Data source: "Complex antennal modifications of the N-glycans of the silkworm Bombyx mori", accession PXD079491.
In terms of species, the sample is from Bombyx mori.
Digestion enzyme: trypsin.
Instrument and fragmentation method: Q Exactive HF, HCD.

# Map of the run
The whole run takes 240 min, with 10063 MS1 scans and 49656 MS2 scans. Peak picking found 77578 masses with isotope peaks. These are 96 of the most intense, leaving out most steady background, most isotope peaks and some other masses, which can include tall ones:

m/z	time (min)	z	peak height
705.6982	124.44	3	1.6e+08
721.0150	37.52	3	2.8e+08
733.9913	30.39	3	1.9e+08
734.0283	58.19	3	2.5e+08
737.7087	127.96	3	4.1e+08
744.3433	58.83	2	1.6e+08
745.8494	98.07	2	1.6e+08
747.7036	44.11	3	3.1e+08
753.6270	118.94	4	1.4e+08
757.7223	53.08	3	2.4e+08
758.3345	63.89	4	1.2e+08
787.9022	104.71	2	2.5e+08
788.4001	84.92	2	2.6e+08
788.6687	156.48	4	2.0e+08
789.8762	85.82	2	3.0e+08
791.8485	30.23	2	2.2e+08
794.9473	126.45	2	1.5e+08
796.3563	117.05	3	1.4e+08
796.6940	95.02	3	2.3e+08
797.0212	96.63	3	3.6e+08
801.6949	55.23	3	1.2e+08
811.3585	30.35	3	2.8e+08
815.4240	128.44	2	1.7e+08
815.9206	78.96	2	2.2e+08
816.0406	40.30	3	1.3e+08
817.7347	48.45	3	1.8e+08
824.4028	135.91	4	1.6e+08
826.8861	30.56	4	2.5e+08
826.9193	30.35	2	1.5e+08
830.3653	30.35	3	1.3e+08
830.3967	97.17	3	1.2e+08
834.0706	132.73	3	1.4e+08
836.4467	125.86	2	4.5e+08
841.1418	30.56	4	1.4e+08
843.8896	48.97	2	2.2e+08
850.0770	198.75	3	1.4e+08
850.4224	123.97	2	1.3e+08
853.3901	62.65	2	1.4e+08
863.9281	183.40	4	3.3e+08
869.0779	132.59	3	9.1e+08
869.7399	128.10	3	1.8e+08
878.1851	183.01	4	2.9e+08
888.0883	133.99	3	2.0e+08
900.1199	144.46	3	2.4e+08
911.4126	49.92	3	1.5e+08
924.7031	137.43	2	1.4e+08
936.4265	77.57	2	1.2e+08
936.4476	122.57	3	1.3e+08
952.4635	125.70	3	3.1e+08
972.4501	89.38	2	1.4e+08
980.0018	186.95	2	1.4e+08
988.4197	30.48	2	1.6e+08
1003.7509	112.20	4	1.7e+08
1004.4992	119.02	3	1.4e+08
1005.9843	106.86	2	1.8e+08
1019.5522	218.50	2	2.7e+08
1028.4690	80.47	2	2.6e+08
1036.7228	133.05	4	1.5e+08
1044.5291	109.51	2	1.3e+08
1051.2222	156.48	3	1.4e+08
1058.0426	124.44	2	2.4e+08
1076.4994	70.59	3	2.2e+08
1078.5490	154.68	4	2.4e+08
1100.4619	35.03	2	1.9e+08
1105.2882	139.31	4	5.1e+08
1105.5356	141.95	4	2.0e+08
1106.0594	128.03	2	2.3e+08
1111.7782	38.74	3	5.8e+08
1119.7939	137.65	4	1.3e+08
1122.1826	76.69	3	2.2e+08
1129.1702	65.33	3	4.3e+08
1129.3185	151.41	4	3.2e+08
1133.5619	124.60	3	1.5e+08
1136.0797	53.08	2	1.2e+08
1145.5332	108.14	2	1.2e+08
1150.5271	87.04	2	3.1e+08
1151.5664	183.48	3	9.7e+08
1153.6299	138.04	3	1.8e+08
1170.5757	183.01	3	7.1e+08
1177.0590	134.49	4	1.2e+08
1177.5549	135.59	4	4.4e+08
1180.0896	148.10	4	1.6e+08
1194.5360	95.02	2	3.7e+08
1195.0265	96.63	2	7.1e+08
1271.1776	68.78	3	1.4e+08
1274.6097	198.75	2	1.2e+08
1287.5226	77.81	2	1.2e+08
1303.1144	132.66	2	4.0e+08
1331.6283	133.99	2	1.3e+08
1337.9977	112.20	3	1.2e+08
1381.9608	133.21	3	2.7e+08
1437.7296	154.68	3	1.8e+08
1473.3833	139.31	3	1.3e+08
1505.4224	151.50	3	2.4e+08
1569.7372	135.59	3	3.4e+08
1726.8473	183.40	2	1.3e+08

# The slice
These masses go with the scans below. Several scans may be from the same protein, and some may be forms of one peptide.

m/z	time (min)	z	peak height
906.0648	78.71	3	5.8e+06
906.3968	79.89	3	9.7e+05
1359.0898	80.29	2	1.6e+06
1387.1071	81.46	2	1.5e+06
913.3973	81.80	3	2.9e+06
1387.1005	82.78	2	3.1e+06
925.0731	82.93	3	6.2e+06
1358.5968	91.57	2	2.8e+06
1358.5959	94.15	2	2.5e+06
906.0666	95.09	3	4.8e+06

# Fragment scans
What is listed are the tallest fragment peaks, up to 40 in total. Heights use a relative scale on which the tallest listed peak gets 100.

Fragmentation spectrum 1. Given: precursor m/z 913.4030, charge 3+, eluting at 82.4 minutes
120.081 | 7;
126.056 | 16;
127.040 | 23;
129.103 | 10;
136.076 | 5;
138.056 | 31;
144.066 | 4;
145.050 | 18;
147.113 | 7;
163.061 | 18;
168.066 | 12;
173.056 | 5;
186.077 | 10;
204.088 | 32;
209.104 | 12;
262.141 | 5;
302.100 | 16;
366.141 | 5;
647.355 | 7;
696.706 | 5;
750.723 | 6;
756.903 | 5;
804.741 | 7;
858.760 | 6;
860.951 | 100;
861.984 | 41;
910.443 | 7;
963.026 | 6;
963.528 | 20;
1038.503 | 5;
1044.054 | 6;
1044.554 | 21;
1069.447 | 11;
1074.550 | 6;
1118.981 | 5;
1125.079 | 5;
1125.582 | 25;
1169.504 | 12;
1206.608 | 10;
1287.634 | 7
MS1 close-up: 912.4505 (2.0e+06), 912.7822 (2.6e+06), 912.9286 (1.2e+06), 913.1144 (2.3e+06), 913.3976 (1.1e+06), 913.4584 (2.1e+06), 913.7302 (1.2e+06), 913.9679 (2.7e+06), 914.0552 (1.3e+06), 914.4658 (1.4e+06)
Peptide call: DGEVTVTEVEQTNTTNNDDGGEYTK plus a sodium ion in place of a proton (+21.982 Da), site not determined (possible, 40%)
From: LIM zinc-binding domain-containing protein (A0A8R1WIG1), if the peptide is right
Peak labels:
m/z 129.103: y1-H2O
m/z 136.076: imm Y
m/z 147.113: y1
m/z 173.056: b2
m/z 302.100: b3
m/z 1069.447: y19 2+
m/z 1118.981: y20 2+
m/z 1169.504: y21 2+

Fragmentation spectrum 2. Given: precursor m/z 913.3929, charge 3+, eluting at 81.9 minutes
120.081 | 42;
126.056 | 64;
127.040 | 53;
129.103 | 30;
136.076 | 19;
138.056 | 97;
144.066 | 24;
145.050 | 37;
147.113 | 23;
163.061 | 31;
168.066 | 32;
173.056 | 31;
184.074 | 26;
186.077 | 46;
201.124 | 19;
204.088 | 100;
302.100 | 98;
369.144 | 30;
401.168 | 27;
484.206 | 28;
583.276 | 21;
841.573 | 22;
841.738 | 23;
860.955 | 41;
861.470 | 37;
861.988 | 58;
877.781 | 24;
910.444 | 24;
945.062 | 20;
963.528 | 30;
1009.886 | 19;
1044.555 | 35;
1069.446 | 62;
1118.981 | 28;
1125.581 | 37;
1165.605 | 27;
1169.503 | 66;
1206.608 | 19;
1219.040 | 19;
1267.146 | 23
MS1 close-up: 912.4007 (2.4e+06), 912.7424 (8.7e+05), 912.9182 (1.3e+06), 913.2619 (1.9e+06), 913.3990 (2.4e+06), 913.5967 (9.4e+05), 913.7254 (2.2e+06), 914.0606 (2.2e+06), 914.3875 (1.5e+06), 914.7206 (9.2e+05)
Peptide call: DGEVTVTEVEQTNTTNNDDGGEYTK and a sodium ion in place of a proton (+21.982 Da), position not fixed by the fragments (possible, 40%)
From: LIM zinc-binding domain-containing protein (A0A8R1WIG1), if the peptide is right
Peak labels:
m/z 129.103: y1-H2O
m/z 136.076: imm Y
m/z 147.113: y1
m/z 173.056: b2
m/z 302.100: b3
m/z 401.168: b4
m/z 484.206: b5-H2O
m/z 583.276: b6-H2O
m/z 1069.446: y19 2+
m/z 1118.981: y20 2+
m/z 1169.503: y21 2+
m/z 1219.040: y22 2+

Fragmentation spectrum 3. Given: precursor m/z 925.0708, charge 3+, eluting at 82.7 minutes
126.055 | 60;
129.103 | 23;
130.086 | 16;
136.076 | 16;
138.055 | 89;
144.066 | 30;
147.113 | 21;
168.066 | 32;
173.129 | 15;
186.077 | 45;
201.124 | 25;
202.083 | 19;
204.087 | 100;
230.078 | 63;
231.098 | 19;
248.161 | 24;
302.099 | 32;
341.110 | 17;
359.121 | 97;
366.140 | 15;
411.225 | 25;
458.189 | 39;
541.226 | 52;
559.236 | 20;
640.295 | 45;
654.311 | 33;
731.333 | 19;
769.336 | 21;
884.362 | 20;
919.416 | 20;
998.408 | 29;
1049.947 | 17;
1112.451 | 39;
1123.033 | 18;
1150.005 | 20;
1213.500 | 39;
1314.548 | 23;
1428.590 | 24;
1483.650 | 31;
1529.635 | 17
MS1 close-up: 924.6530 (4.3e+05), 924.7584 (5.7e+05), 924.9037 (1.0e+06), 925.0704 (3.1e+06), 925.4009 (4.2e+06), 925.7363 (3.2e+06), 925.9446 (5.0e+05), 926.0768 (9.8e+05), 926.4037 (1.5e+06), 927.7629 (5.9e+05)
Peptide call: (cam)-DGEVTVTEVEQTNTTNNDDGGEYTK (likely, 70%)
From: LIM zinc-binding domain-containing protein (A0A8R1WIG1), if the peptide is right
Peak labels:
m/z 129.103: y1-H2O
m/z 130.086: y1-NH3
m/z 136.076: imm Y
m/z 147.113: y1
m/z 173.129: int VT-CO
m/z 201.124: int VT
m/z 202.083: a2
m/z 230.078: b2
m/z 231.098: int TE
m/z 248.161: y2
m/z 341.110: b3-H2O
m/z 359.121: b3
m/z 411.225: y3
m/z 458.189: b4
m/z 541.226: b5-H2O
m/z 559.236: b5
m/z 640.295: b6-H2O
m/z 654.311: y6
m/z 769.336: y7
m/z 884.362: y8
m/z 998.408: y9
m/z 1049.947: y19-NH3 2+
m/z 1112.451: y10
m/z 1150.005: y21-NH3 2+
m/z 1213.500: y11
m/z 1314.548: y12
m/z 1428.590: y13
m/z 1529.635: y14

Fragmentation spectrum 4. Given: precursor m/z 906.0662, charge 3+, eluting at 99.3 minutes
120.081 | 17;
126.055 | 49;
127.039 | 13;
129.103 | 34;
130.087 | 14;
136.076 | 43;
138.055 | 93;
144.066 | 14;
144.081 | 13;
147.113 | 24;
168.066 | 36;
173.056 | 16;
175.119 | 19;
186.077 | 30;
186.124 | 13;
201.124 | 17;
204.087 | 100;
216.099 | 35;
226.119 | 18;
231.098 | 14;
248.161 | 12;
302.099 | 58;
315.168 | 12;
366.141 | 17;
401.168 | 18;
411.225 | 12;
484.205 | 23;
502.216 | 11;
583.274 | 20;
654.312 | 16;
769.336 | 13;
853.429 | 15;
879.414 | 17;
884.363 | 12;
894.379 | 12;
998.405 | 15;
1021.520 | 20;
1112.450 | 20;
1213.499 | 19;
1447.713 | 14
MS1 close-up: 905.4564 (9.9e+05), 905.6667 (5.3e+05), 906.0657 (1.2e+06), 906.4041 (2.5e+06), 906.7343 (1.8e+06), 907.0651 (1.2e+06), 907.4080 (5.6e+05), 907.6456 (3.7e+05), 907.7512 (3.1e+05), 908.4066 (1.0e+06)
Peptide call: DGEVTVTEVEQTNTTNNDDGGEYTK (confident, 99%)
From: LIM zinc-binding domain-containing protein (A0A8R1WIG1)
Peak labels:
m/z 129.103: y1-H2O
m/z 130.087: y1-NH3
m/z 136.076: imm Y
m/z 147.113: y1
m/z 173.056: b2
m/z 248.161: y2
m/z 302.099: b3
m/z 401.168: b4
m/z 411.225: y3
m/z 484.205: b5-H2O
m/z 502.216: b5
m/z 583.274: b6-H2O
m/z 654.312: y6
m/z 769.336: y7
m/z 884.363: y8
m/z 998.405: y9
m/z 1112.450: y10
m/z 1213.499: y11

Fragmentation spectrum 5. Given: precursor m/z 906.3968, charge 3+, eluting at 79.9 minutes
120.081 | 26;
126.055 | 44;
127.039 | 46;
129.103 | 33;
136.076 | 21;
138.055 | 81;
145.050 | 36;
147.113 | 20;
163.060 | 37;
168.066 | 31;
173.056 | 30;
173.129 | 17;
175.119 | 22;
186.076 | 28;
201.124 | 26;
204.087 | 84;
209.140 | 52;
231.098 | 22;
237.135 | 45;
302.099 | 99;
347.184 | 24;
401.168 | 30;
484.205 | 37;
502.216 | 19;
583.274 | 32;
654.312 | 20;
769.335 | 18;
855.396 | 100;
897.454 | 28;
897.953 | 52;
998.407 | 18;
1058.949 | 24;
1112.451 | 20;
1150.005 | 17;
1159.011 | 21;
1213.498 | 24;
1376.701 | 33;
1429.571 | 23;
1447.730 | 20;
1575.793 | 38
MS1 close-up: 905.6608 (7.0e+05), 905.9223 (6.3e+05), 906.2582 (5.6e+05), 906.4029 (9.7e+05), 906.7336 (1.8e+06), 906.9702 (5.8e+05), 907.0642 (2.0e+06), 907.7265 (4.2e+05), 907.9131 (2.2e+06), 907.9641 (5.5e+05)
Compared with scan 4, this peptide measures about 0.99 Da heavier. Recurring here: that scan's b4, b5, y1, y6, y7, y9, y10 and y11.
Peptide call: DGEVTVTEVEQTN(deam)TTNNDDGGEYTK (probable, 90%)
From: LIM zinc-binding domain-containing protein (A0A8R1WIG1)
Peak labels:
m/z 129.103: y1-H2O
m/z 136.076: imm Y
m/z 147.113: y1
m/z 173.056: b2
m/z 302.099: b3
m/z 401.168: b4
m/z 484.205: b5-H2O
m/z 502.216: b5
m/z 583.274: b6-H2O
m/z 654.312: y6
m/z 769.335: y7
m/z 998.407: y9
m/z 1058.949: y19 2+
m/z 1112.451: y10
m/z 1150.005: y21-H2O 2+
m/z 1159.011: y21 2+
m/z 1213.498: y11
m/z 1429.571: y13

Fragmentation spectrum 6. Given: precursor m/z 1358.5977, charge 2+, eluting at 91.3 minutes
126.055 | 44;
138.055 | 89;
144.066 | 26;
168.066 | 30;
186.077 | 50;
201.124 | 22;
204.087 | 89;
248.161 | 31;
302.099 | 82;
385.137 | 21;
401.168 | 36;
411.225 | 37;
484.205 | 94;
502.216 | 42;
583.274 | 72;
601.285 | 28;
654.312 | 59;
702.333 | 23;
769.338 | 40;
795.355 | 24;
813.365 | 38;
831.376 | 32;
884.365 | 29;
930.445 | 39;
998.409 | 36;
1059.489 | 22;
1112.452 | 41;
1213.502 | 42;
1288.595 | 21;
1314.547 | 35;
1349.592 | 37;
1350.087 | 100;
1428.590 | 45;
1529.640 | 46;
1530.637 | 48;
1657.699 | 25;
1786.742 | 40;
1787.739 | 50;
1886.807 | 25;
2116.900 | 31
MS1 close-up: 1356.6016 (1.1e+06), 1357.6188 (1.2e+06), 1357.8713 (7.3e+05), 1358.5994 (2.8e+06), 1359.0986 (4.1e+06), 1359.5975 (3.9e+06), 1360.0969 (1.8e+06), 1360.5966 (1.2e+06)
The same neutral mass as scan 4, at another charge, but 8 min earlier. The peaks in common include that scan's y2, y3, y6, y7, y8, y9, y10 and y11.
Peptide call: DGEVTVTEVEQTNTTNNDDGGEYTK (confident, 99%)
From: LIM zinc-binding domain-containing protein (A0A8R1WIG1)
Peak labels:
m/z 201.124: int VT
m/z 248.161: y2
m/z 302.099: b3
m/z 401.168: b4
m/z 411.225: y3
m/z 484.205: b5-H2O
m/z 502.216: b5
m/z 583.274: b6-H2O
m/z 601.285: b6
m/z 654.312: y6
m/z 702.333: b7
m/z 769.338: y7
m/z 813.365: b8-H2O
m/z 831.376: b8
m/z 884.365: y8
m/z 930.445: b9
m/z 998.409: y9
m/z 1059.489: b10
m/z 1112.452: y10
m/z 1213.502: y11
m/z 1288.595: b12
m/z 1314.547: y12
m/z 1349.592: parent-H2O 2+
m/z 1350.087: parent-NH3 2+
m/z 1428.590: y13
m/z 1529.640: y14
m/z 1530.637: y14 13C
m/z 1657.699: y15
m/z 1786.742: y16
m/z 1787.739: y16 13C

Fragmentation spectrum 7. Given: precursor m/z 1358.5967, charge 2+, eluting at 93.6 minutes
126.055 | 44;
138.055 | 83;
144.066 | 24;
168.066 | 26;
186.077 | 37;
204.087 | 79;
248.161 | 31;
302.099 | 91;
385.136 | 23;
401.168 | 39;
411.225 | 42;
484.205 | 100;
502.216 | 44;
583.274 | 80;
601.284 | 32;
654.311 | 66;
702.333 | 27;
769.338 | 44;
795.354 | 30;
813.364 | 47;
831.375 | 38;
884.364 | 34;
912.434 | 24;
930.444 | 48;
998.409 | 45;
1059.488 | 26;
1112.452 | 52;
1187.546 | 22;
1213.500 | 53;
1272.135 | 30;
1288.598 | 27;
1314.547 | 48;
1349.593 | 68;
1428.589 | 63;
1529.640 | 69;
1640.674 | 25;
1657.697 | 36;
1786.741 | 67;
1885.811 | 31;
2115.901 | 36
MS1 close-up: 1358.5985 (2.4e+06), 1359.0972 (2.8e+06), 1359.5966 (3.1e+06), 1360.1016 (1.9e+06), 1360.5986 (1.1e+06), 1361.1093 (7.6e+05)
Same precursor as scan 6, but 2 min later. Shared peaks include that scan's y9, y10, y11, y12, y13, y14, y15 and y16.
Peptide call: DGEVTVTEVEQTNTTNNDDGGEYTK (confident, 99%)
From: LIM zinc-binding domain-containing protein (A0A8R1WIG1)
Peak labels:
m/z 248.161: y2
m/z 302.099: b3
m/z 401.168: b4
m/z 411.225: y3
m/z 484.205: b5-H2O
m/z 502.216: b5
m/z 583.274: b6-H2O
m/z 601.284: b6
m/z 654.311: y6
m/z 702.333: b7
m/z 769.338: y7
m/z 813.364: b8-H2O
m/z 831.375: b8
m/z 884.364: y8
m/z 912.434: b9-H2O
m/z 930.444: b9
m/z 998.409: y9
m/z 1059.488: b10
m/z 1112.452: y10
m/z 1187.546: b11
m/z 1213.500: y11
m/z 1288.598: b12
m/z 1314.547: y12
m/z 1349.593: parent-H2O 2+
m/z 1428.589: y13
m/z 1529.640: y14
m/z 1640.674: y15-NH3
m/z 1657.697: y15
m/z 1786.741: y16
m/z 1885.811: y17
m/z 2115.901: y19

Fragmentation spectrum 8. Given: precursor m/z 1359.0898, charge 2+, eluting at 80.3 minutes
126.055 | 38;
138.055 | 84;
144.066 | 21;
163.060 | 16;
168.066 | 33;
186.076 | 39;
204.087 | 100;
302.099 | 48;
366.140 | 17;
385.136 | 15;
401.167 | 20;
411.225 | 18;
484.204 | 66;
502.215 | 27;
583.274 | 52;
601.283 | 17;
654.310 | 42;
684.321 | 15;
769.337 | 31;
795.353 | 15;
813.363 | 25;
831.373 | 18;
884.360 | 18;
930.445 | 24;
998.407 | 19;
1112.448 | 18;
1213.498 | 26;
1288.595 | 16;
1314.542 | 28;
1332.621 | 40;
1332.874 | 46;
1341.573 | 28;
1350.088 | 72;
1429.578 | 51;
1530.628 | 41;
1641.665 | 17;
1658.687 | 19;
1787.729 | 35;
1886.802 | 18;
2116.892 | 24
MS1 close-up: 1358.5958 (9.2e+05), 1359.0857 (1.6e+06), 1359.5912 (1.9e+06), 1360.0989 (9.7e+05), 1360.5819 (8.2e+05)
Same neutral mass as scan 5, at another charge and at about the same time. Recurring here: scan 5's b4, b5, y6, y7, y9, y10, y11 and y13.
Peptide call: DGEVTVTEVEQTN(deam)TTNNDDGGEYTK (confident, 99%)
From: LIM zinc-binding domain-containing protein (A0A8R1WIG1)
Peak labels:
m/z 302.099: b3
m/z 401.167: b4
m/z 411.225: y3
m/z 484.204: b5-H2O
m/z 502.215: b5
m/z 583.274: b6-H2O
m/z 601.283: b6
m/z 654.310: y6
m/z 684.321: b7-H2O
m/z 769.337: y7
m/z 813.363: b8-H2O
m/z 831.373: b8
m/z 884.360: y8
m/z 930.445: b9
m/z 998.407: y9
m/z 1112.448: y10
m/z 1213.498: y11
m/z 1288.595: b12
m/z 1314.542: y12
m/z 1350.088: parent-H2O 2+
m/z 1429.578: y13
m/z 1530.628: y14
m/z 1641.665: y15-NH3
m/z 1658.687: y15
m/z 1787.729: y16
m/z 1886.802: y17
m/z 2116.892: y19

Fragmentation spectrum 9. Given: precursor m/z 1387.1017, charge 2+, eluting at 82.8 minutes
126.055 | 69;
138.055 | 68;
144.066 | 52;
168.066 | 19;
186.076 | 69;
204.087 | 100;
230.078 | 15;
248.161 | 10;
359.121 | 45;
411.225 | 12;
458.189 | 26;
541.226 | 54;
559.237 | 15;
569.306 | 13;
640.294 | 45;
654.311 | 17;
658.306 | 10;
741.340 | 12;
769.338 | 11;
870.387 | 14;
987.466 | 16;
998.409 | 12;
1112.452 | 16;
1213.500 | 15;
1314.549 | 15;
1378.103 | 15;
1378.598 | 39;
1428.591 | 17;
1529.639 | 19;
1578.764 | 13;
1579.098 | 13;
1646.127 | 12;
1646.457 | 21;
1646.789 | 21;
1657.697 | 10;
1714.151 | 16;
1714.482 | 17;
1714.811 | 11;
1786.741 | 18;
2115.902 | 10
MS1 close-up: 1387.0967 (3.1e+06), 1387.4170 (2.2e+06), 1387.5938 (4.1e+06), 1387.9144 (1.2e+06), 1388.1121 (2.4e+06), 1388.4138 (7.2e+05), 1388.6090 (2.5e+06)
Relative to scan 6, the neutral mass is about 57.01 Da heavier. Recurring here: scan 6's y9, y10, y11, y12, y13, y14, y15 and y16. Shifted by that mass: scan 6's b5 to 559.237, b6 to 658.306, b9 to 987.466.
Peptide call: (cam)-DGEVTVTEVEQTNTTNNDDGGEYTK (likely, 70%)
From: LIM zinc-binding domain-containing protein (A0A8R1WIG1), if the peptide is right
Peak labels:
m/z 230.078: b2
m/z 248.161: y2
m/z 359.121: b3
m/z 411.225: y3
m/z 458.189: b4
m/z 541.226: b5-H2O
m/z 559.237: b5
m/z 640.294: b6-H2O
m/z 654.311: y6
m/z 658.306: b6
m/z 741.340: b7-H2O
m/z 769.338: y7
m/z 870.387: b8-H2O
m/z 987.466: b9
m/z 998.409: y9
m/z 1112.452: y10
m/z 1213.500: y11
m/z 1314.549: y12
m/z 1378.103: parent-H2O 2+
m/z 1378.598: parent-NH3 2+
m/z 1428.591: y13
m/z 1529.639: y14
m/z 1657.697: y15
m/z 1786.741: y16
m/z 2115.902: y19

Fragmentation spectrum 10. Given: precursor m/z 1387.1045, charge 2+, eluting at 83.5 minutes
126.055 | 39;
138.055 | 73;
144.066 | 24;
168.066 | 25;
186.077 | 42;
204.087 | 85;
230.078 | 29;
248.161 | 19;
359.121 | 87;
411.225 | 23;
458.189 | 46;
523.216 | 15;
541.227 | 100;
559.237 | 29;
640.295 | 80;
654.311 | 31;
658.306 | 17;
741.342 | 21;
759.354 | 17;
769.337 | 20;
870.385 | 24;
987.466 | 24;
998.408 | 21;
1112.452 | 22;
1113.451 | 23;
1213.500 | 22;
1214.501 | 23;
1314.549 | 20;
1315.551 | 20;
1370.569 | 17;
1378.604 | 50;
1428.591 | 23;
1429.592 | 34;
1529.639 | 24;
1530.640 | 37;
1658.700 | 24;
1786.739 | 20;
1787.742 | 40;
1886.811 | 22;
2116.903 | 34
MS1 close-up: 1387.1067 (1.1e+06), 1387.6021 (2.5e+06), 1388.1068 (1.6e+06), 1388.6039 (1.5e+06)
Against scan 6, this peptide measures about 57.01 Da heavier. Recurring here: scan 6's y7, y9, y10, y11, y12, y13, y14 and y16. Shifted by that mass: scan 6's b3 to 359.121, b4 to 458.189, b5 to 559.237, b6 to 658.306, b7 to 759.354.
Peptide call: (cam)-DGEVTVTEVEQTNTTNNDDGGEYTK (likely, 75%)
From: LIM zinc-binding domain-containing protein (A0A8R1WIG1), if the peptide is right
Peak labels:
m/z 230.078: b2
m/z 248.161: y2
m/z 359.121: b3
m/z 411.225: y3
m/z 458.189: b4
m/z 541.227: b5-H2O
m/z 559.237: b5
m/z 640.295: b6-H2O
m/z 654.311: y6
m/z 658.306: b6
m/z 741.342: b7-H2O
m/z 759.354: b7
m/z 769.337: y7
m/z 870.385: b8-H2O
m/z 987.466: b9
m/z 998.408: y9
m/z 1112.452: y10
m/z 1113.451: y10 13C
m/z 1213.500: y11
m/z 1214.501: y11 13C
m/z 1314.549: y12
m/z 1315.551: y12 13C
m/z 1428.591: y13
m/z 1429.592: y13 13C
m/z 1529.639: y14
m/z 1530.640: y14 13C
m/z 1786.739: y16
m/z 1787.742: y16 13C

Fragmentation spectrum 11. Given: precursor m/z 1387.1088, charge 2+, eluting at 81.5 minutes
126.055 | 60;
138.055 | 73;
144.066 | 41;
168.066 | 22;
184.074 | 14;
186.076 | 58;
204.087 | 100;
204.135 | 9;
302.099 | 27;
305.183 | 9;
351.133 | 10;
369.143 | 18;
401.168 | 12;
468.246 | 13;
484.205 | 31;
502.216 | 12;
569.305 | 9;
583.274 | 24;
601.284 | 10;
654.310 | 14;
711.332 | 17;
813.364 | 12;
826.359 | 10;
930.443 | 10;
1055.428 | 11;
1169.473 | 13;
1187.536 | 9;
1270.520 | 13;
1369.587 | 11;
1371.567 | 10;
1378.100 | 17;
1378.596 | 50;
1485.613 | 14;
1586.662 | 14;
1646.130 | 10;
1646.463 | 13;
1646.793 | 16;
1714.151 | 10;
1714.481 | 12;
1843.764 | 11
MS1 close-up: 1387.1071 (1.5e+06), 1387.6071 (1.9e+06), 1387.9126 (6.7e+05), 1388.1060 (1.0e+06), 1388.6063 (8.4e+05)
Peptide call: no reliable match

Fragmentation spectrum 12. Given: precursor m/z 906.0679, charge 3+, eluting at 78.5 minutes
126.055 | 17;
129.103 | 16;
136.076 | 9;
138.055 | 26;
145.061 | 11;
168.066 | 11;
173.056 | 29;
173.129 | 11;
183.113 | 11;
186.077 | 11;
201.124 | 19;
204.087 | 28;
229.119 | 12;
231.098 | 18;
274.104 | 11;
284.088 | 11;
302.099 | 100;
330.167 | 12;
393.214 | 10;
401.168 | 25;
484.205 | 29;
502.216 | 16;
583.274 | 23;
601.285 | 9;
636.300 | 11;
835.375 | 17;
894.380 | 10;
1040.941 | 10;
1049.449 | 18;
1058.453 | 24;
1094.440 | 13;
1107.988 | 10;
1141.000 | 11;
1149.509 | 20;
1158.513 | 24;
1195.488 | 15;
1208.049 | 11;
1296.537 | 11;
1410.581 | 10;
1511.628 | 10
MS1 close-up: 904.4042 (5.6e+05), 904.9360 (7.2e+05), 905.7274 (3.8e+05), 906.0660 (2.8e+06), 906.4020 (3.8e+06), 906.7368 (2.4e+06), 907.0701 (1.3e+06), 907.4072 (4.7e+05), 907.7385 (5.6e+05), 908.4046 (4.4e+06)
Same neutral mass as scan 6, in a different charge state, but 13 min earlier. Recurring here: scan 6's b3, b4, b5 and b6.
Peptide call: DGEVTVTEVEQTNTTNNDDGGEYTK (possible, 60%)
From: LIM zinc-binding domain-containing protein (A0A8R1WIG1), if the peptide is right
Peak labels:
m/z 129.103: y1-H2O
m/z 136.076: imm Y
m/z 145.061: a2
m/z 173.056: b2
m/z 173.129: int VT-CO
m/z 183.113: int VT-H2O
m/z 201.124: int VT
m/z 229.119: int EV
m/z 231.098: int TE
m/z 274.104: a3
m/z 284.088: b3-H2O
m/z 302.099: b3
m/z 330.167: int EVT
m/z 393.214: y3-H2O
m/z 401.168: b4
m/z 484.205: b5-H2O
m/z 502.216: b5
m/z 583.274: b6-H2O
m/z 601.285: b6
m/z 636.300: y6-H2O
m/z 1049.449: y19-H2O 2+
m/z 1058.453: y19 2+
m/z 1094.440: y10-H2O
m/z 1107.988: y20 2+
m/z 1149.509: y21-H2O 2+
m/z 1158.513: y21 2+
m/z 1195.488: y11-H2O
m/z 1208.049: y22 2+
m/z 1296.537: y12-H2O
m/z 1410.581: y13-H2O
m/z 1511.628: y14-H2O

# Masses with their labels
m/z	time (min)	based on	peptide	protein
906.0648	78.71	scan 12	DGEVTVTEVEQTNTTNNDDGGEYTK (uncertain)	LIM zinc-binding domain-containing protein (A0A8R1WIG1), if the peptide is right
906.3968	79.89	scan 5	DGEVTVTEVEQTN(deam)TTNNDDGGEYTK	LIM zinc-binding domain-containing protein (A0A8R1WIG1)
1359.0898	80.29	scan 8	DGEVTVTEVEQTN(deam)TTNNDDGGEYTK	LIM zinc-binding domain-containing protein (A0A8R1WIG1)
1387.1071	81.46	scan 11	unknown	-
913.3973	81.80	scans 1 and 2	DGEVTVTEVEQTNTTNNDDGGEYTK plus a sodium ion in place of a proton (+21.982 Da), site not determined (only a guess)	LIM zinc-binding domain-containing protein (A0A8R1WIG1), if the peptide is right
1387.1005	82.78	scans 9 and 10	(cam)-DGEVTVTEVEQTNTTNNDDGGEYTK (uncertain)	LIM zinc-binding domain-containing protein (A0A8R1WIG1), if the peptide is right
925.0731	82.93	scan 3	(cam)-DGEVTVTEVEQTNTTNNDDGGEYTK (uncertain)	LIM zinc-binding domain-containing protein (A0A8R1WIG1), if the peptide is right
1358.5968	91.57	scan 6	DGEVTVTEVEQTNTTNNDDGGEYTK	LIM zinc-binding domain-containing protein (A0A8R1WIG1)
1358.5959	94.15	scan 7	DGEVTVTEVEQTNTTNNDDGGEYTK	LIM zinc-binding domain-containing protein (A0A8R1WIG1)
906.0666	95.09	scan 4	DGEVTVTEVEQTNTTNNDDGGEYTK	LIM zinc-binding domain-containing protein (A0A8R1WIG1)